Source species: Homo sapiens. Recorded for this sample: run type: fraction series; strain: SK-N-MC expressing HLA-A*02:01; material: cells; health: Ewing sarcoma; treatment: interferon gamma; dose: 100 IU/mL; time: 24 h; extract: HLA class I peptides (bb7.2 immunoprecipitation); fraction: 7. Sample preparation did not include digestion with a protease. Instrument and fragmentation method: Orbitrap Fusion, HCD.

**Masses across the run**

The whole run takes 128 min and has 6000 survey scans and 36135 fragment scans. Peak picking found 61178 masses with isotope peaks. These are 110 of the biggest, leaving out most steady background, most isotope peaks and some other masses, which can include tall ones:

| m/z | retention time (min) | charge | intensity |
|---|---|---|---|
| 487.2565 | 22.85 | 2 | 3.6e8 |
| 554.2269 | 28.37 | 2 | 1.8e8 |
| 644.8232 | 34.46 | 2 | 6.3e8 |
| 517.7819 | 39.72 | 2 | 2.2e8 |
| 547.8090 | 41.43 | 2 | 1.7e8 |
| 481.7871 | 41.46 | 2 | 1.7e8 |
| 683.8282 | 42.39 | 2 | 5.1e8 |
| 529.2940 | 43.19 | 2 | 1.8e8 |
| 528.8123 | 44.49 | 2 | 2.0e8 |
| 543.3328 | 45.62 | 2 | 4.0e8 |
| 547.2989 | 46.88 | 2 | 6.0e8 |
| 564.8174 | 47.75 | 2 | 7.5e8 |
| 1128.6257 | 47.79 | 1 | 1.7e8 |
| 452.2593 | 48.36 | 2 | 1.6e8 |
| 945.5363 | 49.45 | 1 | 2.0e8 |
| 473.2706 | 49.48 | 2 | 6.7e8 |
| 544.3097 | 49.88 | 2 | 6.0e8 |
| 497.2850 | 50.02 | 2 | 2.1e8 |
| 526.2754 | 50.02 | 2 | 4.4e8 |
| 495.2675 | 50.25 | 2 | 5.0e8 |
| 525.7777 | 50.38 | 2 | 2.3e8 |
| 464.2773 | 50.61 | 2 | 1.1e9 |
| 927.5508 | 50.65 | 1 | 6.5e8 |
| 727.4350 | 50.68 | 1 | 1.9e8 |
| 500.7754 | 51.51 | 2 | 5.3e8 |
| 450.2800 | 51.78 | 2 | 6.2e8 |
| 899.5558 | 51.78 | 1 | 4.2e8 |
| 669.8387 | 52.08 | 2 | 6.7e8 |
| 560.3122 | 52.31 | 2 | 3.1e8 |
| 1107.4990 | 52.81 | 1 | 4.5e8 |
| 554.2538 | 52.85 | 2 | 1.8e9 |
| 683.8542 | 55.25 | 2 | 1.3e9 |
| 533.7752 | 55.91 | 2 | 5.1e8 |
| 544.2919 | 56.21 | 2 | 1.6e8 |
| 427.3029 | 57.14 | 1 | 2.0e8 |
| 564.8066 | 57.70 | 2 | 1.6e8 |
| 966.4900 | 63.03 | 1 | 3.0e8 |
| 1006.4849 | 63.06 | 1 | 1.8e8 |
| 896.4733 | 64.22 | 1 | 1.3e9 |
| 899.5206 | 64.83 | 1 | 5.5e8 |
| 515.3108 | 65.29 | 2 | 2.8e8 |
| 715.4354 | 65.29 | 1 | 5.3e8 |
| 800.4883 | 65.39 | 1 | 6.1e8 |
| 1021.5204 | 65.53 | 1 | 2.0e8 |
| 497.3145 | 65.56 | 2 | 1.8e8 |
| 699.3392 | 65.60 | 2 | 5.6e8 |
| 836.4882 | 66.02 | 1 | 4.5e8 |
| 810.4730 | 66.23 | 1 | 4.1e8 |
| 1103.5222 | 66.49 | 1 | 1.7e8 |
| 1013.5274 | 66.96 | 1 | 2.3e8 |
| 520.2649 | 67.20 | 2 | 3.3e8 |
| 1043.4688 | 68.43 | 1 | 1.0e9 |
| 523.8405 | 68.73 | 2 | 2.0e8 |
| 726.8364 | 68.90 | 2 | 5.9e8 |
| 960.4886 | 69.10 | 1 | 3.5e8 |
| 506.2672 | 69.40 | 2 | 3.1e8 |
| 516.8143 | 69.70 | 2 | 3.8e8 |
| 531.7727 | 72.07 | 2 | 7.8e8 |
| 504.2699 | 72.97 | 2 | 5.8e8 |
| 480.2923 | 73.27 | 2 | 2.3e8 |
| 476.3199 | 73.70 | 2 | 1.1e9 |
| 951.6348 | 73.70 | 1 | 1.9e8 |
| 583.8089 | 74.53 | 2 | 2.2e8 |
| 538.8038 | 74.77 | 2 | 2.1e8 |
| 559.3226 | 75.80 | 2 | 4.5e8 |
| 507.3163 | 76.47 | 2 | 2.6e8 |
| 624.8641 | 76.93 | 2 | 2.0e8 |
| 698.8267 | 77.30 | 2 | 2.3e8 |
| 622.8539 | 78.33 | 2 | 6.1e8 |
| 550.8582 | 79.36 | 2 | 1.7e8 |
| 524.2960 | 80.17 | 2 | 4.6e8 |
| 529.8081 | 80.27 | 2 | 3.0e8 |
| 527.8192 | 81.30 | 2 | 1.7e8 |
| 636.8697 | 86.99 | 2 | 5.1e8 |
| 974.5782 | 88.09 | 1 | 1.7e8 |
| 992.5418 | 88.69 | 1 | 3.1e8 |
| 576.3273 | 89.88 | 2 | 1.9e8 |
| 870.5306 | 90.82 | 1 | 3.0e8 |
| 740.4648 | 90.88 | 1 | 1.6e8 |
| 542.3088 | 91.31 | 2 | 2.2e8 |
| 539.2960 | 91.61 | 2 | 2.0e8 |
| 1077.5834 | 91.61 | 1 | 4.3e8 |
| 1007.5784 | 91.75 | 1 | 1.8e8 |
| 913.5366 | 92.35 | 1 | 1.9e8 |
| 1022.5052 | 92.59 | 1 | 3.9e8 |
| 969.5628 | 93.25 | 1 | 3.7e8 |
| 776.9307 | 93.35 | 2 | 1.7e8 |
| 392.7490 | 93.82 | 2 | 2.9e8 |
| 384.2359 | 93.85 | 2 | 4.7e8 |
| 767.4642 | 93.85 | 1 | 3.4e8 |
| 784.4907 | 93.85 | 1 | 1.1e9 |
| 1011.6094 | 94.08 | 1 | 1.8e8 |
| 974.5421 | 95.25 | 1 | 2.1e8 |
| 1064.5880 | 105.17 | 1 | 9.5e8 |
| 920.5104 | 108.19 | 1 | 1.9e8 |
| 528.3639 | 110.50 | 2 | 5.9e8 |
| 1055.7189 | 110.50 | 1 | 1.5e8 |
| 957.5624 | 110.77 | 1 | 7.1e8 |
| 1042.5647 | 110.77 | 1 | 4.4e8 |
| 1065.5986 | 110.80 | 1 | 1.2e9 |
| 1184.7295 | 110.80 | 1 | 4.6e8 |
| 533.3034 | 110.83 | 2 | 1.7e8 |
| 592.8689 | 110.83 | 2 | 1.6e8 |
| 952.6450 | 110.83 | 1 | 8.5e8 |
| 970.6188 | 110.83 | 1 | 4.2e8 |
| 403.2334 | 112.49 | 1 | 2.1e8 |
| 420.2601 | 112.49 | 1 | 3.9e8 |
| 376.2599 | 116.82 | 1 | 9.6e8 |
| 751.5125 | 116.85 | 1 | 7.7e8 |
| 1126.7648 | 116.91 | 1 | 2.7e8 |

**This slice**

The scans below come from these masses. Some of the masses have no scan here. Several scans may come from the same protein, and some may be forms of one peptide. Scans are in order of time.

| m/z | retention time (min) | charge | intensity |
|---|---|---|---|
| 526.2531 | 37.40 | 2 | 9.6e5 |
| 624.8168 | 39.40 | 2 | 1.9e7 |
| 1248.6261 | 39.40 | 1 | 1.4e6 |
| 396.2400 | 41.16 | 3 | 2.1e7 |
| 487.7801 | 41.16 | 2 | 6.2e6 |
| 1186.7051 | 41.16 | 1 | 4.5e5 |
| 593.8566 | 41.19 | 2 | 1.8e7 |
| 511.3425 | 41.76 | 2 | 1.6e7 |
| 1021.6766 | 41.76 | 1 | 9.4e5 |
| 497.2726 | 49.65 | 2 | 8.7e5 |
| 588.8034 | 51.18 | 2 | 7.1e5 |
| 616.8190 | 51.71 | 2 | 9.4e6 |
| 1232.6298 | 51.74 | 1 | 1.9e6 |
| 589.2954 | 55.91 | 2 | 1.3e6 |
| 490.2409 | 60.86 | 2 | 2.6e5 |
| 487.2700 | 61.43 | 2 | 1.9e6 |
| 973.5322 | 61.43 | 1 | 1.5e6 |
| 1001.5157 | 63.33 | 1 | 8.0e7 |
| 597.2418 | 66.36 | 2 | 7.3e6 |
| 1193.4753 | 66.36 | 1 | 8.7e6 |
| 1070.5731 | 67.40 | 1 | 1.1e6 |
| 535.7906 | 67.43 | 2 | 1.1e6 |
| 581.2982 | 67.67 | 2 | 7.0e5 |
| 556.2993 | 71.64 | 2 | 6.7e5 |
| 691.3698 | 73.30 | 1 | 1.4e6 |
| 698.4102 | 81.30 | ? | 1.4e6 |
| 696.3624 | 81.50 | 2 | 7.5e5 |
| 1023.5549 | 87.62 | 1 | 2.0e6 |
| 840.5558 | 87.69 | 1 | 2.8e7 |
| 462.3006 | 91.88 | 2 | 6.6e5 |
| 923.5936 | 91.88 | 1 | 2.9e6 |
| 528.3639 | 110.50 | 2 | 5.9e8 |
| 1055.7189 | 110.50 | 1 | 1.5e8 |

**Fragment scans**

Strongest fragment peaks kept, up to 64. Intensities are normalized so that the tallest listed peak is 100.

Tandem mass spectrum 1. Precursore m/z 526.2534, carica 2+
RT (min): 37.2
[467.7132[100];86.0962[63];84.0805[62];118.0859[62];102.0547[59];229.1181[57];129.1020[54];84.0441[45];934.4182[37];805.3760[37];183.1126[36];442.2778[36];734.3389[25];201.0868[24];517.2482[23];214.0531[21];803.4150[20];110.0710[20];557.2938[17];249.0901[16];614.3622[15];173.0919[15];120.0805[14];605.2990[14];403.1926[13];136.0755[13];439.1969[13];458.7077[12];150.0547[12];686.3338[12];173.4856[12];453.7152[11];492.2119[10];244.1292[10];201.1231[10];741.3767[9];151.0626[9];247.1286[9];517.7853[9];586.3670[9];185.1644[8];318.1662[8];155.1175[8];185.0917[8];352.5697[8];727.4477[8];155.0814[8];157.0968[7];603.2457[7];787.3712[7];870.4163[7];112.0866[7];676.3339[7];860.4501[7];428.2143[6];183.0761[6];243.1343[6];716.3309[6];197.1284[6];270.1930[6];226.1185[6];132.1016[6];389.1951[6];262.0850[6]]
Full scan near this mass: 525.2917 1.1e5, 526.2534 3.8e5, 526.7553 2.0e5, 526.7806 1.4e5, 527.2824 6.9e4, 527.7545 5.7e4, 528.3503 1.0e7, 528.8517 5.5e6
Hits:
  TM[+15.9949]KDLEAEV | 99%
Protein: R3H domain-containing protein 1 (R3HDM1, Q15032)
Assignments:
mz,ion
84.0441,imm E-H2O
84.0805,imm K-NH3
86.0962,imm L/I
102.0547,imm E
118.0859,y1
173.0919,int EA-CO
183.0761,int EA-H2O
185.0917,b2-CH4SO
201.0868,int EA
229.1181,y2-H2O
243.1343,int LE
244.1292,int KD
247.1286,y2
249.0901,b2
318.1662,y3
403.1926,b7++
428.2143,b4-CH4SO
458.7077,b8-H2O++
467.7132,b8++
492.2119,b4
517.2482,precursor-H2O++
605.2990,b5
716.3309,b6-H2O
734.3389,b6
741.3767,b7-CH4SO
787.3712,b7-H2O
803.4150,y7
805.3760,b7
870.4163,b8-CH4SO
934.4182,b8

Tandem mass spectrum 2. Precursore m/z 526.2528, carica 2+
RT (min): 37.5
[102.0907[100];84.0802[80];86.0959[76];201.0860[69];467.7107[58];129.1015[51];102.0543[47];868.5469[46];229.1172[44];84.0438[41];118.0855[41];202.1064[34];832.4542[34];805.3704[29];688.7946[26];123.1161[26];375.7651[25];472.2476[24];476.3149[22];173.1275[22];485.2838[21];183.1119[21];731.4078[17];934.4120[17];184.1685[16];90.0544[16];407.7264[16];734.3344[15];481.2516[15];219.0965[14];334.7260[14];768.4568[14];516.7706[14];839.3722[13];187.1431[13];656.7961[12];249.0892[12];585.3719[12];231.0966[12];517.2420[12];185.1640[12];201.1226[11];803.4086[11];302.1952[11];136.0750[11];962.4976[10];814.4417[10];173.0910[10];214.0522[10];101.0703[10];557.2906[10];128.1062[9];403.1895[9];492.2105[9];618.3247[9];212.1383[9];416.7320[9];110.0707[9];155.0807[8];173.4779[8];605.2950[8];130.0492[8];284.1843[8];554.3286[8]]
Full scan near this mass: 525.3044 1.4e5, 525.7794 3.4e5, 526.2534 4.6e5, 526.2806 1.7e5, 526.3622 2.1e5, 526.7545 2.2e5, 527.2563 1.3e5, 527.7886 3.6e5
Same precursor as scan 1 and at about the same time. Recurring here: that scan's b5, b6, b7, b7++, b8, b8++, y1 and y7.
Hits:
  TM[+15.9949]KDLEAEV | 99%
Protein: R3H domain-containing protein 1 (R3HDM1, Q15032)
Assignments:
mz,ion
84.0438,imm E-H2O
84.0802,imm K-NH3
86.0959,imm L/I
102.0543,imm E
118.0855,y1
229.1172,y2-H2O
249.0892,b2
403.1895,b7++
467.7107,b8++
492.2105,b4
517.2420,precursor-H2O++
605.2950,b5
734.3344,b6
803.4086,y7
805.3704,b7
934.4120,b8

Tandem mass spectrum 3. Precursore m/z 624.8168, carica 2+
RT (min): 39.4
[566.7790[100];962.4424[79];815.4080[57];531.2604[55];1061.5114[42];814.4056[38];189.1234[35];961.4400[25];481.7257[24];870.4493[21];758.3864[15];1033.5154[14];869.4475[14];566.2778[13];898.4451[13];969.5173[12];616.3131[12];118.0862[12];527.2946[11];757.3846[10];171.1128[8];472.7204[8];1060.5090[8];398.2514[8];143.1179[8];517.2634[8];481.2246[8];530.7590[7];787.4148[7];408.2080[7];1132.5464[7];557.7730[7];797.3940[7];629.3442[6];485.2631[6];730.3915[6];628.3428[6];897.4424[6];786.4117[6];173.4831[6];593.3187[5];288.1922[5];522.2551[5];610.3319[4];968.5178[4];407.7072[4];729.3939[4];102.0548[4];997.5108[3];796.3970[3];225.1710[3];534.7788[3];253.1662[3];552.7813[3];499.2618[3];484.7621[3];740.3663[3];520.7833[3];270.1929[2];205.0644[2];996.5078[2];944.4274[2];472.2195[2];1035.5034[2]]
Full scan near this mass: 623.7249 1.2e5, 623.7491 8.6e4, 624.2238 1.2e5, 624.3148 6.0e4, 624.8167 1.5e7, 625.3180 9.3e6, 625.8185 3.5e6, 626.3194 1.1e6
Hits:
  RLQETEGM[+15.9949]VAV | 99%
Protein: HMG domain-containing protein 4 (HMGXB4, Q9UGU5)
Assignments:
mz,ion
102.0548,imm E
118.0862,y1
171.1128,y2-H2O
189.1234,y2
253.1662,b2-NH3
270.1929,b2
288.1922,y3
398.2514,b3
407.7072,b7++
472.2195,b8-H2O++
481.2246,b8++
527.2946,b4
530.7590,b9++
566.2778,b10++
610.3319,b5-H2O
628.3428,b5
729.3939,a6
757.3846,b6
786.4117,a7
796.3970,b7-H2O
814.4056,b7
897.4424,b8-CH4SO
961.4400,b8
996.5078,b9-CH4SO
1060.5090,b9

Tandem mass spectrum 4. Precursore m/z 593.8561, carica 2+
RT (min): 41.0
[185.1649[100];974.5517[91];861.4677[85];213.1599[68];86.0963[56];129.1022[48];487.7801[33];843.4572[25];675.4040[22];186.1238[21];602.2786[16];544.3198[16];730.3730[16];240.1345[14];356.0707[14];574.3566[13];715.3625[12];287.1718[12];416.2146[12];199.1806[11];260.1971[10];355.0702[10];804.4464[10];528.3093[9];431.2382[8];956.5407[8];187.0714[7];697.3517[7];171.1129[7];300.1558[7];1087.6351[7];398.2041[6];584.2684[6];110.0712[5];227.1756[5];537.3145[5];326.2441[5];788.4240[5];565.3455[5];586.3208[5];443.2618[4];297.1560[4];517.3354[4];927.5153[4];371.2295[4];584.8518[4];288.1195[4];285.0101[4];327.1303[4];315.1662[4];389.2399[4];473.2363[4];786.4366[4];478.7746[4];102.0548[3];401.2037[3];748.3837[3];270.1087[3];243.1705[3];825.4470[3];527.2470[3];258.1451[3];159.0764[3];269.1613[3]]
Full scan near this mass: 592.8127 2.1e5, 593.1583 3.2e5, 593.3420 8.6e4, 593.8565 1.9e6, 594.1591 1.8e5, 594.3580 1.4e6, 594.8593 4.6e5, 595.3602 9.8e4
Hits:
  VLLGETGKEKL | 99%
Protein: Small ribosomal subunit protein uS17 (RPS11, P62280)
Assignments:
mz,ion
86.0963,imm L/I
102.0548,imm E
159.0764,int TG
171.1129,int LG
185.1649,a2
186.1238,int GK
187.0714,int GE
199.1806,int LL-CO
213.1599,b2
227.1756,int LL
240.1345,int KE-H2O
243.1705,y2-NH3
258.1451,int KE
260.1971,y2
269.1613,int TGK-H2O
270.1087,int GET-H2O
287.1718,int TGK
288.1195,int GET
297.1560,int GKE-H2O
300.1558,int LGE
315.1662,int GKE
326.2441,b3
371.2295,y3-H2O
389.2399,y3
401.2037,int LGET
416.2146,int ETGK
431.2382,y8++
443.2618,int GKEK
478.7746,y9-H2O++
487.7801,y9++
517.3354,y4
528.3093,b10++
544.3198,y10++
574.3566,y5
584.8518,precursor-H2O++
675.4040,y6
786.4366,y7-H2O
804.4464,y7
843.4572,y8-H2O
861.4677,y8
927.5153,b9
956.5407,y9-H2O
974.5517,y9
1087.6351,y10

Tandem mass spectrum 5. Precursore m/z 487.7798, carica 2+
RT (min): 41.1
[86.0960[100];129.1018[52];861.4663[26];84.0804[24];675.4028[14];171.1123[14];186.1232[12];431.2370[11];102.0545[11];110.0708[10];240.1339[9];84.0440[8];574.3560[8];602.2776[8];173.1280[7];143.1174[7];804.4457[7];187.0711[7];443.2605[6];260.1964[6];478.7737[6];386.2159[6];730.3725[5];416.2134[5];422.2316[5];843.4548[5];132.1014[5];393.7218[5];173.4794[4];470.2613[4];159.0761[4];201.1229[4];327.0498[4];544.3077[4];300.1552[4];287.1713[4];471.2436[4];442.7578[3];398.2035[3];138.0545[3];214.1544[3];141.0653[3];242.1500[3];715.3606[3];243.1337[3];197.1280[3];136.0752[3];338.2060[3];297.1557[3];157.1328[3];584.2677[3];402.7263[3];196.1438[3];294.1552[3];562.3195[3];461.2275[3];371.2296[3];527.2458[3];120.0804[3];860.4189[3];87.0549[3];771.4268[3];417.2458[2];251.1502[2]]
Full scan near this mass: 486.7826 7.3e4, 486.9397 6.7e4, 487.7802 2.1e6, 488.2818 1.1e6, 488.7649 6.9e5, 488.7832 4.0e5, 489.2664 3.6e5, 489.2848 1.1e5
Against scan 4, the neutral mass is about 212.15 Da lighter. Recurring here: that scan's y2, y5, y6, y7, y8 and y8++. Shifted by that mass, divided by the ion's charge: scan 4's b9 to 715.3606 (b7 here), b10++ to 422.2316 (b8++ here).
Hits:
  LGETGKEKL | 95%
Protein: Small ribosomal subunit protein uS17 (RPS11, P62280)
Assignments:
mz,ion
84.0440,imm E-H2O
84.0804,imm K-NH3
86.0960,imm L/I
102.0545,imm E
132.1014,y1
141.0653,int TG-H2O
143.1174,a2
159.0761,int TG
171.1123,b2
186.1232,int GK
187.0711,int GE
260.1964,y2
287.1713,int TGK
300.1552,b3
338.2060,y6++
371.2296,y3-H2O
393.7218,y7-H2O++
402.7263,y7++
416.2134,int ETGK
422.2316,b8++
431.2370,y8++
443.2605,int GKEK
478.7737,precursor-H2O++
574.3560,y5
675.4028,y6
715.3606,b7
804.4457,y7
843.4548,b8
861.4663,y8

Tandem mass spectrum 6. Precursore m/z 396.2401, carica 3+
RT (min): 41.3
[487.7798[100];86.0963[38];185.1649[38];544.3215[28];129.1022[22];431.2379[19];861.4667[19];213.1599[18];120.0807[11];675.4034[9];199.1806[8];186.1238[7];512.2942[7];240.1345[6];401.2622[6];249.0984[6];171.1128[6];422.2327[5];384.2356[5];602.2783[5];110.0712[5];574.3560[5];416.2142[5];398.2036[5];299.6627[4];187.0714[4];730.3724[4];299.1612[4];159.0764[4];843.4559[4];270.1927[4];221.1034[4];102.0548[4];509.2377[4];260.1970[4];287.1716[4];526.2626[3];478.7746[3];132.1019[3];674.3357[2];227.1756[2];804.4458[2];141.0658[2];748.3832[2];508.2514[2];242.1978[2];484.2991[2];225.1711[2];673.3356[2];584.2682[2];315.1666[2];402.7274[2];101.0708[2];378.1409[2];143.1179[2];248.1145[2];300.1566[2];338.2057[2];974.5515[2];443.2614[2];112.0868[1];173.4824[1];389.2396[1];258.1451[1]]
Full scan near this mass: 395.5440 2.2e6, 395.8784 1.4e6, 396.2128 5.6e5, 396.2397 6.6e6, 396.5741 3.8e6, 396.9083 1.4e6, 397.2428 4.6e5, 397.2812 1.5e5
Same neutral mass as scan 4, at another charge and at about the same time. Recurring here: that scan's y5, y6, y7, y8, y8++, y9, y9++ and y10++.
Hits:
  VLLGETGKEKL | 99%
Protein: Small ribosomal subunit protein uS17 (RPS11, P62280)
Assignments:
mz,ion
86.0963,imm L/I
102.0548,imm E
132.1019,y1
141.0658,int TG-H2O
143.1179,int LG-CO
159.0764,int TG
171.1128,int LG
185.1649,a2
186.1238,int GK
187.0714,int GE
199.1806,int LL-CO
213.1599,b2
227.1756,int LL
240.1345,int KE-H2O
258.1451,int KE
260.1970,y2
287.1716,int TGK
300.1566,int LGE
315.1666,int GKE
338.2057,y6++
389.2396,y3
402.7274,y7++
416.2142,int ETGK
422.2327,y8-H2O++
431.2379,y8++
443.2614,int GKEK
478.7746,y9-H2O++
487.7798,y9++
544.3215,y10++
574.3560,y5
675.4034,y6
804.4458,y7
843.4559,y8-H2O
861.4667,y8
974.5515,y9
Looks chimeric with: RLNQFQHEL (3+), giving b2 270.1927, b3 384.2356, y3 398.2036, b4 512.2942, y4 526.2626, y5 673.3356

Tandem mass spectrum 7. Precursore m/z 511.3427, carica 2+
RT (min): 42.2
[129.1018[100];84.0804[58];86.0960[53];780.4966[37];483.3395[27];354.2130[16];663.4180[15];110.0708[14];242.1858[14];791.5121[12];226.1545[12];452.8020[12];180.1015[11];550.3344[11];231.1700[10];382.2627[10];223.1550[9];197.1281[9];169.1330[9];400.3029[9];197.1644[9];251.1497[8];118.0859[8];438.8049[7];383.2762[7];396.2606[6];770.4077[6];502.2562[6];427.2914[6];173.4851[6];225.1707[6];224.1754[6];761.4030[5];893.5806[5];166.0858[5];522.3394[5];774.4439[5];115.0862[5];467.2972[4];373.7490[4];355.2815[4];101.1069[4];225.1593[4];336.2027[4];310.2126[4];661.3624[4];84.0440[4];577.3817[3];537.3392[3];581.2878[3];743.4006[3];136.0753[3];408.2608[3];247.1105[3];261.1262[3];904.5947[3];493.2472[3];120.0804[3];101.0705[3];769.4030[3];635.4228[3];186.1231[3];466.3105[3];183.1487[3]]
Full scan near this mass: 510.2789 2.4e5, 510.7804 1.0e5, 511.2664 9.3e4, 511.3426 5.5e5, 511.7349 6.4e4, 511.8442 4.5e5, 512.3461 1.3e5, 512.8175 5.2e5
Hits:
  KLPKQPVIV | 99%
Protein: Large ribosomal subunit protein uL15 (RPL27A, P46776)
Assignments:
mz,ion
84.0440,imm Q-NH3
84.0804,imm K-NH3
86.0960,imm L/I
101.0705,imm Q
101.1069,a1
118.0859,y1
224.1754,b2-H2O
225.1593,b2-NH3
231.1700,y2
242.1858,b2
310.2126,int PVI
354.2130,int PKQ
396.2606,b7++
427.2914,y4
452.8020,b8++
467.2972,int LPKQ
550.3344,int PKQPV
577.3817,b5-H2O
663.4180,int PKQPVI
780.4966,y7
791.5121,b7
893.5806,y8
904.5947,b8

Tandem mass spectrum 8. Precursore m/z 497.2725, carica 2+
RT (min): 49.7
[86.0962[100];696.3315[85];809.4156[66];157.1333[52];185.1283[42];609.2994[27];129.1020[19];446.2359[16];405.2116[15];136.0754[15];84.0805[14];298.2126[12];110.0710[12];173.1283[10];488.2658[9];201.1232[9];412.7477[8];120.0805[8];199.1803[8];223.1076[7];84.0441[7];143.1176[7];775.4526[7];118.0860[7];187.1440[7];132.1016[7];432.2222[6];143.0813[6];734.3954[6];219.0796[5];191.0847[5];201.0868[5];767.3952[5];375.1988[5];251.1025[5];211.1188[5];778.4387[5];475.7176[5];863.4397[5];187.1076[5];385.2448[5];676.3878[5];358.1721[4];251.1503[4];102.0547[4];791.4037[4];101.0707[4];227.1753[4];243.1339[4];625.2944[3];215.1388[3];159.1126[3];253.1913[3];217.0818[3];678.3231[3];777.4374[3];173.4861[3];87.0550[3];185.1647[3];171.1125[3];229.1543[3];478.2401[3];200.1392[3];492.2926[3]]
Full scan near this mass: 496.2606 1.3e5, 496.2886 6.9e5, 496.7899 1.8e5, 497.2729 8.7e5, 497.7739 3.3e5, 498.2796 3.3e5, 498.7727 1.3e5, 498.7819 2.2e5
Hits:
  ALLSYAREA | 99%
Protein: [F-actin]-monooxygenase MICAL3 (MICAL3, Q7RTP6)
Assignments:
mz,ion
84.0441,imm E-H2O
86.0962,imm L/I
102.0547,imm E
136.0754,imm Y
157.1333,a2
173.1283,int LS-CO
185.1283,b2
199.1803,int LL-CO
201.0868,y2-H2O
201.1232,int LS
223.1076,int SY-CO
227.1753,int LL
251.1025,int SY
298.2126,b3
358.1721,y3-NH3
375.1988,y3
385.2448,b4
405.2116,y7++
446.2359,y4
478.2401,int SYAR
488.2658,precursor-H2O++
609.2994,y5
678.3231,y6-H2O
696.3315,y6
775.4526,b7
791.4037,y7-H2O
809.4156,y7

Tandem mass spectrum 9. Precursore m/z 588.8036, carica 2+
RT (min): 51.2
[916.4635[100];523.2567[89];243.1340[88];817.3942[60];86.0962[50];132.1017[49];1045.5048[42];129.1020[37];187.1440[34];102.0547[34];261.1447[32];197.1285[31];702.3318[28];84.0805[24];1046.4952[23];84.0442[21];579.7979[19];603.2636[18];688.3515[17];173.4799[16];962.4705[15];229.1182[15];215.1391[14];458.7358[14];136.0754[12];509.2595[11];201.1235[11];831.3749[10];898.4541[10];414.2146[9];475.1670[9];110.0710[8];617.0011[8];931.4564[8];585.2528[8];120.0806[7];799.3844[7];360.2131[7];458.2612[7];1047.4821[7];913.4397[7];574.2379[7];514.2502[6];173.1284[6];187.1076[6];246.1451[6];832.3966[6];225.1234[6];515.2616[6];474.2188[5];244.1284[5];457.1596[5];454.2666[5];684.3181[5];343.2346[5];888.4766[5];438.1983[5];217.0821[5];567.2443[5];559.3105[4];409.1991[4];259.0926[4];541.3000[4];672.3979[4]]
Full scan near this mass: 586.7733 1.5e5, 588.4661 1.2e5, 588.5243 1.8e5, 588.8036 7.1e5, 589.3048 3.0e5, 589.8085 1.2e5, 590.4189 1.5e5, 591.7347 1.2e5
Hits:
  TLKDTEEVEL | 99%
Protein: Translocation protein SEC63 homolog (SEC63, Q9UGP8)
Assignments:
mz,ion
84.0442,imm E-H2O
84.0805,imm K-NH3
86.0962,imm L/I
102.0547,imm E
132.1017,y1
187.1440,a2
197.1285,b2-H2O
201.1235,int EV-CO
215.1391,b2
217.0821,int DT
229.1182,int EV
243.1340,y2-H2O
244.1284,int KD
259.0926,int EE
261.1447,y2
343.2346,b3
360.2131,y3
409.1991,b7++
458.2612,b4
458.7358,b8++
474.2188,int KDTE
475.1670,int DTEE
514.2502,b9-H2O++
523.2567,b9++
541.3000,b5-H2O
559.3105,b5
579.7979,precursor-H2O++
688.3515,b6
799.3844,b7-H2O
817.3942,b7
898.4541,b8-H2O
916.4635,b8
962.4705,y8
1045.5048,b9

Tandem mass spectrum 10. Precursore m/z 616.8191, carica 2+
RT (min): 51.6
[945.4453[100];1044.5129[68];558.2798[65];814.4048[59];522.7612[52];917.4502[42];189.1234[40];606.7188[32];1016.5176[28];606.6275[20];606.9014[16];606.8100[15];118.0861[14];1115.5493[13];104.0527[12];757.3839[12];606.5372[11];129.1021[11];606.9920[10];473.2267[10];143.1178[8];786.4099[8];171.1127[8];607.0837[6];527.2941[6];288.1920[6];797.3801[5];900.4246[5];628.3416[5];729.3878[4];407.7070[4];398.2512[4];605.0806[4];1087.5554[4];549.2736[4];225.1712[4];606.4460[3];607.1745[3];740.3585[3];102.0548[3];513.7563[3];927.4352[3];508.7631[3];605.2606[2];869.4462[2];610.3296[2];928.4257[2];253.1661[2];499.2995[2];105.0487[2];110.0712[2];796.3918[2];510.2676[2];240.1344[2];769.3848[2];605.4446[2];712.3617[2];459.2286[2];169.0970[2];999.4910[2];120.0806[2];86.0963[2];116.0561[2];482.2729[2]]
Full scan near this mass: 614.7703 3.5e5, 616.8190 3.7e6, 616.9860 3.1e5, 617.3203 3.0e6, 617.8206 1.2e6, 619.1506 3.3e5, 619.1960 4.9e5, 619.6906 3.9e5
Against scan 3, this peptide measures about 16.00 Da lighter. The peaks in common include that scan's b4, b5, b6, b7, b7++, y1, y2 and y3. Moved by the same mass, divided by the ion's charge: that scan's b8 to 945.4453, b8++ to 473.2267, b9 to 1044.5129, b9++ to 522.7612, b10++ to 558.2798.
Hits:
  RLQETEGMVAV | 99%
Protein: HMG domain-containing protein 4 (HMGXB4, Q9UGU5)
Assignments:
mz,ion
86.0963,imm L/I
102.0548,imm E
104.0527,imm M
118.0861,y1
171.1127,y2-H2O
189.1234,y2
253.1661,b2-NH3
288.1920,y3
398.2512,b3
407.7070,b7++
473.2267,b8++
499.2995,a4
510.2676,b4-NH3
513.7563,b9-H2O++
522.7612,b9++
527.2941,b4
549.2736,b10-H2O++
558.2798,b10++
610.3296,b5-H2O
628.3416,b5
729.3878,a6
740.3585,b6-NH3
757.3839,b6
786.4099,a7
796.3918,b7-H2O
797.3801,b7-NH3
814.4048,b7
917.4502,a8
927.4352,b8-H2O
928.4257,b8-NH3
945.4453,b8
1016.5176,a9
1044.5129,b9
1087.5554,a10
1115.5493,b10

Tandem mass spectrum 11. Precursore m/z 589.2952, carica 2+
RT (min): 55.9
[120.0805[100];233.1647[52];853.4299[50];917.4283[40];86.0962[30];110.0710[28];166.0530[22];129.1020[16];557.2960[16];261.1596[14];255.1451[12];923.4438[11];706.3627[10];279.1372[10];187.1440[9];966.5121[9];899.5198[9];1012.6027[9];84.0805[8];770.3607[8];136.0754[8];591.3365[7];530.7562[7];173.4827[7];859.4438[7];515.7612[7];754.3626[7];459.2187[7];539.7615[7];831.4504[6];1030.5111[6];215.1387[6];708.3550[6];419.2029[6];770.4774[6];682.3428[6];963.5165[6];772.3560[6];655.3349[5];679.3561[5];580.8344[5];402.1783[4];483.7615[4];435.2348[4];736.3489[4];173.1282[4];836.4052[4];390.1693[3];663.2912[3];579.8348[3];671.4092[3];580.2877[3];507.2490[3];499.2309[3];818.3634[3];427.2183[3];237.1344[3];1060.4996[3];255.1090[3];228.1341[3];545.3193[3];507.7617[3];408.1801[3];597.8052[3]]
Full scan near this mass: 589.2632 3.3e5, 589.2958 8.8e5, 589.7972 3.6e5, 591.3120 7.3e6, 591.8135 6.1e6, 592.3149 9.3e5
Hits:
  FLFDRPM[+15.9949]HV | 99%
Protein: Myelin expression factor 2 (MYEF2, Q9P2K5)
Assignments:
mz,ion
86.0962,imm L/I
110.0710,imm H
120.0805,imm F
233.1647,a2
237.1344,y2-H2O
255.1451,y2
261.1596,b2
402.1783,y3
419.2029,int FDR
427.2183,y7-CH4SO++
435.2348,y4-CH4SO
459.2187,y7++
483.7615,y8-CH4SO++
499.2309,y4
507.2490,y8-NH3++
515.7612,y8++
530.7562,b8++
557.2960,precursor-CH4SO++
580.2877,precursor-H2O++
591.3365,y5-CH4SO
655.3349,y5
679.3561,b5
706.3627,y6-CH4SO
770.3607,y6
853.4299,y7-CH4SO
859.4438,b7-CH4SO
917.4283,y7
923.4438,b7
966.5121,y8-CH4SO
1030.5111,y8
1060.4996,b8

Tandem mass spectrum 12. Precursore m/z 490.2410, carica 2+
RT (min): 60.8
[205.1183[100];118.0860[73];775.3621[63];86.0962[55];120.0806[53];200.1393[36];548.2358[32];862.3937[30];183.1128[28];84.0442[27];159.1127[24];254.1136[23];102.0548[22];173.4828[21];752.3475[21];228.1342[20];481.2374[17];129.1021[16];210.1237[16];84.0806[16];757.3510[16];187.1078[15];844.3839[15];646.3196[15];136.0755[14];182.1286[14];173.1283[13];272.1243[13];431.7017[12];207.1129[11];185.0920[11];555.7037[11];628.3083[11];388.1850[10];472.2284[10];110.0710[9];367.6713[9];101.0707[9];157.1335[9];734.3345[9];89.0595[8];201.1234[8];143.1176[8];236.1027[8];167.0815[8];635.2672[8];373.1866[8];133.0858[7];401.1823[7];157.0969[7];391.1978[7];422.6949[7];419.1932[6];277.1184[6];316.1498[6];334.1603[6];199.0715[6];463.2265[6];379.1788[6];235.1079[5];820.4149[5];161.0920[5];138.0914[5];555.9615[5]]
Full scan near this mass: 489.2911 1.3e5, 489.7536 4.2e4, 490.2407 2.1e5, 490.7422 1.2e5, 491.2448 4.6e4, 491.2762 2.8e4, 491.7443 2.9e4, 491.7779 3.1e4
Hits:
  QVPSSFESV | 99%
Protein: Activating molecule in BECN1-regulated autophagy protein 1 (AMBRA1, Q9C0C7)
Assignments:
mz,ion
84.0442,imm E-H2O
101.0707,a1
102.0548,imm E
118.0860,y1
120.0806,imm F
157.0969,int PS-CO
167.0815,int PS-H2O
185.0920,int PS
187.1078,y2-H2O
200.1393,a2
205.1183,y2
207.1129,int SF-CO
210.1237,b2-H2O
228.1342,b2
235.1079,int SF
254.1136,int PSS-H2O
272.1243,int PSS
277.1184,int FE
316.1498,y3-H2O
334.1603,y3
419.1932,int PSSF
548.2358,int PSSFE
628.3083,b6-H2O
635.2672,int PSSFES
646.3196,b6
734.3345,y7-H2O
752.3475,y7
757.3510,b7-H2O
775.3621,b7
844.3839,b8-H2O
862.3937,b8

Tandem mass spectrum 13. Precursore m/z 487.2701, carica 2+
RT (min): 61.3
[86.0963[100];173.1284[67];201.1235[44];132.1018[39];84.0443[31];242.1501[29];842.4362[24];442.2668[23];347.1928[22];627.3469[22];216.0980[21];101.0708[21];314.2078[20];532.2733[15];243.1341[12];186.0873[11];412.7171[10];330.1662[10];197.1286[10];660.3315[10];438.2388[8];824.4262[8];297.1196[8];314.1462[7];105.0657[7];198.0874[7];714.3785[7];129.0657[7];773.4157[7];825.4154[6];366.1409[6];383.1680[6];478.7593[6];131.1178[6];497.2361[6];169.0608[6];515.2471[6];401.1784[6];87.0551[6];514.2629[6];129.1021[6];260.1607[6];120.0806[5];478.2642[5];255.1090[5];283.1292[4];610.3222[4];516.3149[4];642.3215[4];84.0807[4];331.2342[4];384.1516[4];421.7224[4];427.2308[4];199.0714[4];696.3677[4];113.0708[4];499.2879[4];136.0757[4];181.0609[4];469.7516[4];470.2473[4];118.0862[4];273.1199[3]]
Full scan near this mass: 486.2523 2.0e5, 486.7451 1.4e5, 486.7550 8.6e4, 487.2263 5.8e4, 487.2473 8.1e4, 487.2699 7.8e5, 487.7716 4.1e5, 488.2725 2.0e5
Hits:
  SLLQGQSQI | 99%
Protein: Midnolin (MIDN, Q504T8)
Assignments:
mz,ion
84.0443,imm Q-NH3
86.0963,imm L/I
101.0708,imm Q
132.1018,y1
173.1284,a2
186.0873,int QG
198.0874,int QS-H2O
201.1235,b2
216.0980,int QS
242.1501,y2-H2O
243.1341,y2-NH3
255.1090,int GQS-H2O
260.1607,y2
273.1199,int GQS
314.1462,int QGQ
314.2078,b3
330.1662,y3-NH3
347.1928,y3
401.1784,int QGQS
427.2308,int LQGQ
442.2668,b4
478.2642,precursor-H2O++
478.7593,precursor-NH3++
499.2879,b5
514.2629,y5-H2O
515.2471,y5-NH3
532.2733,y5
610.3222,b6-NH3
627.3469,b6
642.3215,y6-H2O
660.3315,y6
696.3677,b7-H2O
714.3785,b7
773.4157,y7
824.4262,b8-H2O
825.4154,b8-NH3
842.4362,b8

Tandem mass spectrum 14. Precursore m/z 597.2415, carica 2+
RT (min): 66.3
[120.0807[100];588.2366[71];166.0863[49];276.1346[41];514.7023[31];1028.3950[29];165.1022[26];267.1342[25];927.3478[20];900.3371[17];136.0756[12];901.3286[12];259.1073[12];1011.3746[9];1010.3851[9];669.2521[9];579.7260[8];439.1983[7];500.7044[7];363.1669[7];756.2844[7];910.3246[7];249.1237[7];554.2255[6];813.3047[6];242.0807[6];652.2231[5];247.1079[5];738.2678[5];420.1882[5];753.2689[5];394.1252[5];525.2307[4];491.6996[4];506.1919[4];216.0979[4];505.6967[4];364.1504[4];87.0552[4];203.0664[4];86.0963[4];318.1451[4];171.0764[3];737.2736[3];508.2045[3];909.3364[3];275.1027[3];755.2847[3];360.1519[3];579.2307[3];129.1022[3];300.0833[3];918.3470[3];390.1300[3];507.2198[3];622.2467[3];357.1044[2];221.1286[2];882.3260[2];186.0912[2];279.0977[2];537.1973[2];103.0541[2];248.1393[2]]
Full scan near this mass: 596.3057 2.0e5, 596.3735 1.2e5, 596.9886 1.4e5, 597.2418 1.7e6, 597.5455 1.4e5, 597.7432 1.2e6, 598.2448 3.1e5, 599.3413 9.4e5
Hits:
  FQYDDSGNTF | 99%
Protein: Translocation protein SEC63 homolog (SEC63, Q9UGP8)
Assignments:
mz,ion
87.0552,imm N
120.0807,imm F
136.0756,imm Y
166.0863,y1
203.0664,int DS
216.0979,int NT
248.1393,a2
249.1237,y2-H2O
259.1073,b2-NH3
267.1342,y2
276.1346,b2
279.0977,int YD
360.1519,int SGNT
363.1669,y3-H2O
364.1504,y3-NH3
394.1252,int YDD
420.1882,y4-H2O
439.1983,b3
507.2198,y5-H2O
508.2045,y5-NH3
525.2307,y5
537.1973,b4-NH3
554.2255,b4
588.2366,precursor-H2O++
622.2467,y6-H2O
652.2231,b5-NH3
669.2521,b5
737.2736,y7-H2O
738.2678,b6-H2O
755.2847,y7
756.2844,b6
813.3047,b7
900.3371,y8-H2O
901.3286,y8-NH3
909.3364,b8-H2O
910.3246,b8-NH3
918.3470,y8
927.3478,b8
1010.3851,b9-H2O
1011.3746,b9-NH3
1028.3950,b9

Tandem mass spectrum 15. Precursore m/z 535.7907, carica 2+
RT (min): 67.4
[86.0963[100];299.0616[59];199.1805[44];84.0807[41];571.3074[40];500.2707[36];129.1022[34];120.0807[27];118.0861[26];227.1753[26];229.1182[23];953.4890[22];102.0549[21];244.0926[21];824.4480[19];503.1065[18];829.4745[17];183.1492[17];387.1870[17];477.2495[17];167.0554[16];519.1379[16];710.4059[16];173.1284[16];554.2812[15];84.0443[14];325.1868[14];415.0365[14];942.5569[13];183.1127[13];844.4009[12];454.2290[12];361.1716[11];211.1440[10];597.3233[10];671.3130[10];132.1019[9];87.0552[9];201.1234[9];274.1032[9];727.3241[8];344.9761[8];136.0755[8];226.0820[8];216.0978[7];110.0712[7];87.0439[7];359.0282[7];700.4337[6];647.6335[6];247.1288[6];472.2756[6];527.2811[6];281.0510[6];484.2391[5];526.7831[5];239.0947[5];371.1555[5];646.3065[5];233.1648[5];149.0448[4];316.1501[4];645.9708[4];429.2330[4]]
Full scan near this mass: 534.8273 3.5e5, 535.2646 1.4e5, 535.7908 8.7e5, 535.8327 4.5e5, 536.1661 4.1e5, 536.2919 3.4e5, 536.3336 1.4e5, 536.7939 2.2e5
Hits:
  IISDAPINEV | 99%
Protein: GTPase-activating protein and VPS9 domain-containing protein 1 (GAPVD1, Q14C86)
Assignments:
mz,ion
84.0443,imm E-H2O
86.0963,imm L/I
87.0552,imm N
102.0549,imm E
118.0861,y1
173.1284,int IS-CO
183.1127,int IS-H2O
183.1492,int PI-CO
199.1805,a2
201.1234,int IS
211.1440,int PI
216.0978,int NE-CO
226.0820,int NE-H2O
227.1753,b2
229.1182,y2-H2O
244.0926,int NE
247.1288,y2
274.1032,int SDA
316.1501,int ISD
325.1868,int PIN
361.1716,y3
371.1555,int SDAP
387.1870,int ISDA
429.2330,b4
454.2290,int PINE
472.2756,a5
500.2707,b5
526.7831,precursor-H2O++
527.2811,precursor-NH3++
554.2812,y5-NH3
571.3074,y5
597.3233,b6
710.4059,b7
824.4480,b8
844.4009,y8
953.4890,b9

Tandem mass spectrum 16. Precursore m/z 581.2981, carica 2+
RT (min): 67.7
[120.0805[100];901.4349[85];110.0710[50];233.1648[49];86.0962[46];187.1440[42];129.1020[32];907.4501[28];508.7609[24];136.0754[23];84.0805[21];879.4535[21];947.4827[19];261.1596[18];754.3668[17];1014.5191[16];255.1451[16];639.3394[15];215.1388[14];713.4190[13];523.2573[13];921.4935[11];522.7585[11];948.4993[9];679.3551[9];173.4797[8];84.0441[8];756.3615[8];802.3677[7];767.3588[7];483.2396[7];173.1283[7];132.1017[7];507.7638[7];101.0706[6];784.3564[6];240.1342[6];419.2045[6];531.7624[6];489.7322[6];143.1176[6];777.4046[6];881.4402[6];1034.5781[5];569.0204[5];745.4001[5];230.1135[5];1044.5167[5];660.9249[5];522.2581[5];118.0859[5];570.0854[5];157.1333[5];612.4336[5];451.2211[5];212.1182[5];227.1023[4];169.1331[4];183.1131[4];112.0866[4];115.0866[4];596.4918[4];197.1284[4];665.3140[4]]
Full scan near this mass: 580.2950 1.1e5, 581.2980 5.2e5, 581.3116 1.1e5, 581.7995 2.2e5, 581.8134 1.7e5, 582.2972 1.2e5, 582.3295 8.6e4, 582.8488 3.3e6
Compared with scan 11, the neutral mass is about 15.99 Da lighter. Recurring here: that scan's b2, b5 and y2. Moved by the same mass, divided by the ion's charge: scan 11's b7 to 907.4501, b8 to 1044.5167, b8++ to 522.7585, y4 to 483.2396, y5 to 639.3394.
Hits:
  FLFDRPMHV | 99%
Protein: Myelin expression factor 2 (MYEF2, Q9P2K5)
Assignments:
mz,ion
86.0962,imm L/I
110.0710,imm H
112.0866,imm R-NH3
118.0859,y1
120.0805,imm F
233.1648,a2
255.1451,y2
261.1596,b2
419.2045,int FDR
451.2211,y7++
483.2396,y4
507.7638,y8++
522.2581,int RPMH
522.7585,b8++
523.2573,b4
639.3394,y5
679.3551,b5
754.3668,y6
879.4535,a7
901.4349,y7
907.4501,b7
1014.5191,y8
1044.5167,b8

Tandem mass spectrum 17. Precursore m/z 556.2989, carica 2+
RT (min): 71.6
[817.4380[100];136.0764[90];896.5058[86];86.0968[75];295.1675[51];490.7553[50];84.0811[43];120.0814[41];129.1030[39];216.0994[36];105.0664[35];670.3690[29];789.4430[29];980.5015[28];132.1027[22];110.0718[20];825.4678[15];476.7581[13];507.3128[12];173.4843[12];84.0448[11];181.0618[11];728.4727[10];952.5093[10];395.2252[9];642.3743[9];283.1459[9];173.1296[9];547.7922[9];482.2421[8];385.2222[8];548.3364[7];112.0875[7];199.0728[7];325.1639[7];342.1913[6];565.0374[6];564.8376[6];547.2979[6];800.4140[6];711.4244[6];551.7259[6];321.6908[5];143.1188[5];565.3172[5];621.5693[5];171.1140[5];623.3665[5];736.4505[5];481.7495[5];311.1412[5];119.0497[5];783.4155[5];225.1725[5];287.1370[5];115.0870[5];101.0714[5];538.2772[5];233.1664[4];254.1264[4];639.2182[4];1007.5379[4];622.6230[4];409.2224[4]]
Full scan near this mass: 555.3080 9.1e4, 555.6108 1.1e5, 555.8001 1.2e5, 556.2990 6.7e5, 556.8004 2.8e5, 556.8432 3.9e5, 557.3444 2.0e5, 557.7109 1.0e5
Hits:
  SQANRLFYL | 99%
Protein: Glucose-6-phosphate 1-dehydrogenase (G6PD, P11413)
Assignments:
mz,ion
84.0448,imm Q-NH3
86.0968,imm L/I
101.0714,imm Q
112.0875,imm R-NH3
120.0814,imm F
132.1027,y1
136.0764,imm Y
199.0728,b2-NH3
216.0994,b2
283.1459,int FY-CO
287.1370,b3
295.1675,y2
311.1412,int FY
342.1913,int ANR
409.2224,b7++
481.7495,b8-H2O++
482.2421,b8-NH3++
490.7553,b8++
547.2979,precursor-H2O++
547.7922,precursor-NH3++
642.3743,a6
670.3690,b6
711.4244,y5
789.4430,a7
800.4140,b7-NH3
817.4380,b7
825.4678,y6
896.5058,y7
952.5093,a8
980.5015,b8
1007.5379,y8-NH3

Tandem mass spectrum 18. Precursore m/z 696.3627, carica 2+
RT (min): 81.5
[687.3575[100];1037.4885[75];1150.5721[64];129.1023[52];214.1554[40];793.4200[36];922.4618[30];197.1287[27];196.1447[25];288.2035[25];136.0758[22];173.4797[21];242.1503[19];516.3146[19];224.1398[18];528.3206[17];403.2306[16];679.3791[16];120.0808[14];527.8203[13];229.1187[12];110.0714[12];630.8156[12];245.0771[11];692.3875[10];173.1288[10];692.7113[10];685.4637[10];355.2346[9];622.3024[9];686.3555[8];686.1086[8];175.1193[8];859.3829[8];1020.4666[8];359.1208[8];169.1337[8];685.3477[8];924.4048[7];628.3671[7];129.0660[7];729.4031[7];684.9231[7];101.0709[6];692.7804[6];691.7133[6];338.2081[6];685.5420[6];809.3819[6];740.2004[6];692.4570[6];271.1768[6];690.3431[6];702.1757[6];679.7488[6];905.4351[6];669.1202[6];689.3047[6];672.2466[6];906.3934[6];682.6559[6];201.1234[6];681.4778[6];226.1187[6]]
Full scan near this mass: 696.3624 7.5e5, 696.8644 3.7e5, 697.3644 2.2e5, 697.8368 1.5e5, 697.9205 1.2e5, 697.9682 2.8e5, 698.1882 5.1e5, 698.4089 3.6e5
Hits:
  QLIDENYLDRL | 99%
Protein: E3 UFM1-protein ligase 1 (UFL1, O94874)
Assignments:
mz,ion
101.0709,a1
136.0758,imm Y
201.1234,int ID-CO
214.1554,a2
224.1398,b2-H2O
229.1187,int ID
242.1503,b2
245.0771,int DE
271.1768,y2-NH3
288.2035,y2
338.2081,b3-NH3
355.2346,b3
359.1208,int DEN
403.2306,y3
516.3146,y4
622.3024,b10-NH3++
630.8156,b10++
679.3791,y5
687.3575,precursor-H2O++
793.4200,y6
859.3829,b7-NH3
905.4351,y7-NH3
922.4618,y7
1020.4666,y8-NH3
1037.4885,y8
1150.5721,y9

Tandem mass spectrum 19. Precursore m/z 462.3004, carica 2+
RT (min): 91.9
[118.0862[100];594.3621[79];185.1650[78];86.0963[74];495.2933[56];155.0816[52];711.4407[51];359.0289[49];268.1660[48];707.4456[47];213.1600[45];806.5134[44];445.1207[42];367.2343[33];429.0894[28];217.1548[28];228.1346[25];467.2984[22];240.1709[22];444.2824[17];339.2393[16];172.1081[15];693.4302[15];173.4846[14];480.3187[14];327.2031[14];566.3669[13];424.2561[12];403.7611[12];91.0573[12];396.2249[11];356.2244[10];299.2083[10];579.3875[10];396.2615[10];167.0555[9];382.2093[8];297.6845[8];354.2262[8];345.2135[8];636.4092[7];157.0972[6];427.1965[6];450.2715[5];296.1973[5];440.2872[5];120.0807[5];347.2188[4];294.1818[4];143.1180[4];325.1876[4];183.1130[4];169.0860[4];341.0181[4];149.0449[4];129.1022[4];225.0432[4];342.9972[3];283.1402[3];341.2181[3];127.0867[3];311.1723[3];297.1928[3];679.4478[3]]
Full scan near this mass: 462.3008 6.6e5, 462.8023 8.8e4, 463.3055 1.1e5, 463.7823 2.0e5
Hits:
  VIPGIVGAVV | 99%
Protein: CD99 antigen (CD99, P14209)
Assignments:
mz,ion
86.0963,imm L/I
118.0862,y1
127.0867,int PG-CO
129.1022,int VG-CO
155.0816,int PG
157.0972,int VG
185.1650,a2
213.1600,b2
217.1548,y2
228.1346,int VGA
268.1660,int IPG
327.2031,y4-H2O
339.2393,a4
341.2181,int IVGA
345.2135,y4
367.2343,b4
424.2561,int PGIVG
444.2824,y5
480.3187,b5
495.2933,int PGIVGA
579.3875,b6
636.4092,b7
679.4478,a8
707.4456,b8
711.4407,y8
806.5134,b9

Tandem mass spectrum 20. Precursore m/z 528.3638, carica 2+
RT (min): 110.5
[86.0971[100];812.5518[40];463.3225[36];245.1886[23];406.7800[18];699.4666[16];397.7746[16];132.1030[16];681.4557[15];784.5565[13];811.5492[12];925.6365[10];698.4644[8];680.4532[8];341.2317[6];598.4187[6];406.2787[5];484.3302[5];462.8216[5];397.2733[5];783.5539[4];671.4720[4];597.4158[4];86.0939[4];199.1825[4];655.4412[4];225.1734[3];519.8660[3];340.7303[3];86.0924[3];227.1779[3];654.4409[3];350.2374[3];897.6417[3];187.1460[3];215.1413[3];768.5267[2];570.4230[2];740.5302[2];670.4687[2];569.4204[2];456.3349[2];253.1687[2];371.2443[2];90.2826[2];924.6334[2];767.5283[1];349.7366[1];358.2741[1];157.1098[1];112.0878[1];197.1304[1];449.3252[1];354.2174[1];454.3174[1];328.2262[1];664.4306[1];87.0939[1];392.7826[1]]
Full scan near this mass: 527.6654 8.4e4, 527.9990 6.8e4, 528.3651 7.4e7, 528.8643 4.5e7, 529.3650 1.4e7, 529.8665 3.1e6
Hits:
  RLTLLTLLL | 99%
Protein: Plasma protease C1 inhibitor (SERPING1, P05155)
Assignments:
mz,ion
86.0971,imm L/I
112.0878,imm R-NH3
132.1030,y1
187.1460,int LT-CO
197.1304,int LT-H2O
215.1413,int LT
227.1779,y2-H2O
245.1886,y2
253.1687,b2-NH3
328.2262,int LTL
340.7303,b6-H2O++
349.7366,b6++
354.2174,b3-NH3
358.2741,y3
371.2443,b3
397.2733,b7-H2O++
406.2787,b7++
456.3349,a4
462.8216,b8++
484.3302,b4
569.4204,a5
597.4158,b5
670.4687,a6
680.4532,b6-H2O
698.4644,b6
768.5267,y7-H2O
783.5539,a7
811.5492,b7
924.6334,b8

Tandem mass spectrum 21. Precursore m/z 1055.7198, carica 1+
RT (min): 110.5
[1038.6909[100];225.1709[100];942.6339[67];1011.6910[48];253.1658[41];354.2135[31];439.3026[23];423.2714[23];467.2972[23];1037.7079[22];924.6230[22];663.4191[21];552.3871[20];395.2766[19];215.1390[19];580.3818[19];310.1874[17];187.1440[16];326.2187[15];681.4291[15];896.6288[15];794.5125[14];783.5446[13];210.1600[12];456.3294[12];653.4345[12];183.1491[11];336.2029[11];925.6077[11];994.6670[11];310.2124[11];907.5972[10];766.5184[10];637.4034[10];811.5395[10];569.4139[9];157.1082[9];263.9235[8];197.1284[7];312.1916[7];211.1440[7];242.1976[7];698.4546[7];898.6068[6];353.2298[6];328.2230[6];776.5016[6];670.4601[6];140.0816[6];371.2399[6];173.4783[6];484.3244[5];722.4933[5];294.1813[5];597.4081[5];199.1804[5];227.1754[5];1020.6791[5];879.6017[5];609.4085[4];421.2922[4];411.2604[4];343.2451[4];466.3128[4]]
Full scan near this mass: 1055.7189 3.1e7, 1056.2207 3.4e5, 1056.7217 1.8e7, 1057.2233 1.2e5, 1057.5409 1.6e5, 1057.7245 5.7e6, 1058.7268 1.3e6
The same neutral mass and time as scan 20, whose b3, b4, b5, b6, b7 and b8 recur. So this is probably the same peptide, though this scan can't settle it alone.
Hits: no confident match

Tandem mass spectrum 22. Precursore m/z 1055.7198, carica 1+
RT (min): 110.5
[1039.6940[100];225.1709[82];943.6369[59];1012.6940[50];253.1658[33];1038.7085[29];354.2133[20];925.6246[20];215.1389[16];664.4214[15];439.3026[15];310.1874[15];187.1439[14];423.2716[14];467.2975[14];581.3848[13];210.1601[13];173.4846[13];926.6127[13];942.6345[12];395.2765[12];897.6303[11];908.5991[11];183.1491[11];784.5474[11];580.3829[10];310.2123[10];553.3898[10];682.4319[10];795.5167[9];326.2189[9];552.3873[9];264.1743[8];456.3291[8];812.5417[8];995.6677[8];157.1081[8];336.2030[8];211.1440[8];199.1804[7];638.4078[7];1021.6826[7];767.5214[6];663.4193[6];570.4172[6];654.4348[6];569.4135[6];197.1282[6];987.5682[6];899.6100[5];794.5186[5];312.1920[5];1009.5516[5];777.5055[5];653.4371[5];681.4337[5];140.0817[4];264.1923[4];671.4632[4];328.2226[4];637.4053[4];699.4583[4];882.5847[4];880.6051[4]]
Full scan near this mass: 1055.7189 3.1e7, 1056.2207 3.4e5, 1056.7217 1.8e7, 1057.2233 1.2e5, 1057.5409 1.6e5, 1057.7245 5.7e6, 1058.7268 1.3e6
Hits: no reliable match

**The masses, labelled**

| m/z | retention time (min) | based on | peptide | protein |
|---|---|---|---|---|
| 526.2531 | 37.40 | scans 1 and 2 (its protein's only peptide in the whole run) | TM[+15.9949]KDLEAEV | R3HDM1 (rests on one peptide) |
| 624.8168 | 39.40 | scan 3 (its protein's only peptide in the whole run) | RLQETEGM[+15.9949]VAV | HMGXB4 (rests on one peptide) |
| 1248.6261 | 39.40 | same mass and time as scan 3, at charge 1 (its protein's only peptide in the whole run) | RLQETEGM[+15.9949]VAV | HMGXB4 (rests on one peptide) |
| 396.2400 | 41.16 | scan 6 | VLLGETGKEKL | RPS11 |
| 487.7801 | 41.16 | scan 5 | LGETGKEKL | RPS11 |
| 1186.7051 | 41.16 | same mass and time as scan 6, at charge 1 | VLLGETGKEKL | RPS11 |
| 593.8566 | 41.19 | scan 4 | VLLGETGKEKL | RPS11 |
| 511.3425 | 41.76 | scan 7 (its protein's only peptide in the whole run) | KLPKQPVIV | RPL27A (rests on one peptide) |
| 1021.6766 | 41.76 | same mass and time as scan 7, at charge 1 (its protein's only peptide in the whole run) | KLPKQPVIV | RPL27A (rests on one peptide) |
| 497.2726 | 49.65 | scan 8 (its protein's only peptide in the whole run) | ALLSYAREA | MICAL3 (rests on one peptide) |
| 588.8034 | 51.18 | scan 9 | TLKDTEEVEL | SEC63 |
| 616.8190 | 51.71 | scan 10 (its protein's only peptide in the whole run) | RLQETEGMVAV | HMGXB4 (rests on one peptide) |
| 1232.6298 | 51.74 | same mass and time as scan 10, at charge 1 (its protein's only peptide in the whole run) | RLQETEGMVAV | HMGXB4 (rests on one peptide) |
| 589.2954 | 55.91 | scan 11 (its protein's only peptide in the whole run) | FLFDRPM[+15.9949]HV | MYEF2 (rests on one peptide) |
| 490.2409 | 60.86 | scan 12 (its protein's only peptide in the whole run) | QVPSSFESV | AMBRA1 (rests on one peptide) |
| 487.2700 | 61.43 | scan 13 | SLLQGQSQI | MIDN |
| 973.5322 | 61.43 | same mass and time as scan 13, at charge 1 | SLLQGQSQI | MIDN |
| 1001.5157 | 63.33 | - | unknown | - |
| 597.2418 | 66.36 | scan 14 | FQYDDSGNTF | SEC63 |
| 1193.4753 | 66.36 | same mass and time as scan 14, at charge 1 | FQYDDSGNTF | SEC63 |
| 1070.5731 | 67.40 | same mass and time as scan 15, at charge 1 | IISDAPINEV | GAPVD1 |
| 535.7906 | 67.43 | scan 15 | IISDAPINEV | GAPVD1 |
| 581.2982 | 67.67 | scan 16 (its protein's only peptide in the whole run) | FLFDRPMHV | MYEF2 (rests on one peptide) |
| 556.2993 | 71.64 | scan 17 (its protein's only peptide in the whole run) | SQANRLFYL | G6PD (rests on one peptide) |
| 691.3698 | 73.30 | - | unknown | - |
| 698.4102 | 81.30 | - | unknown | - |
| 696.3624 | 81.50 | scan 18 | QLIDENYLDRL | UFL1 |
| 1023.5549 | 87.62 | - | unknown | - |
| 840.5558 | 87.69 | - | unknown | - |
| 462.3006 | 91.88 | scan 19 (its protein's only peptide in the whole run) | VIPGIVGAVV | CD99 (rests on one peptide) |
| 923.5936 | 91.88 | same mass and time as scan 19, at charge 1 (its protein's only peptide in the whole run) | VIPGIVGAVV | CD99 (rests on one peptide) |
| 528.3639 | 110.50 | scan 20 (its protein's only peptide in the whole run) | RLTLLTLLL | SERPING1 (rests on one peptide) |
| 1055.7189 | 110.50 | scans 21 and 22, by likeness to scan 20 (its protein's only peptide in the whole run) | RLTLLTLLL | SERPING1 (rests on one peptide) |

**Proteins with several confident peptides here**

- Scans 4, 5 and 6: 2 peptides of Small ribosomal subunit protein uS17 (RPS11, P62280). These scans cover residues 23-33 of its 158 residues.
- Scans 9 and 14: 2 peptides of Translocation protein SEC63 homolog (SEC63, Q9UGP8). These scans cover residues 6-15 and 672-681 of its 760 residues.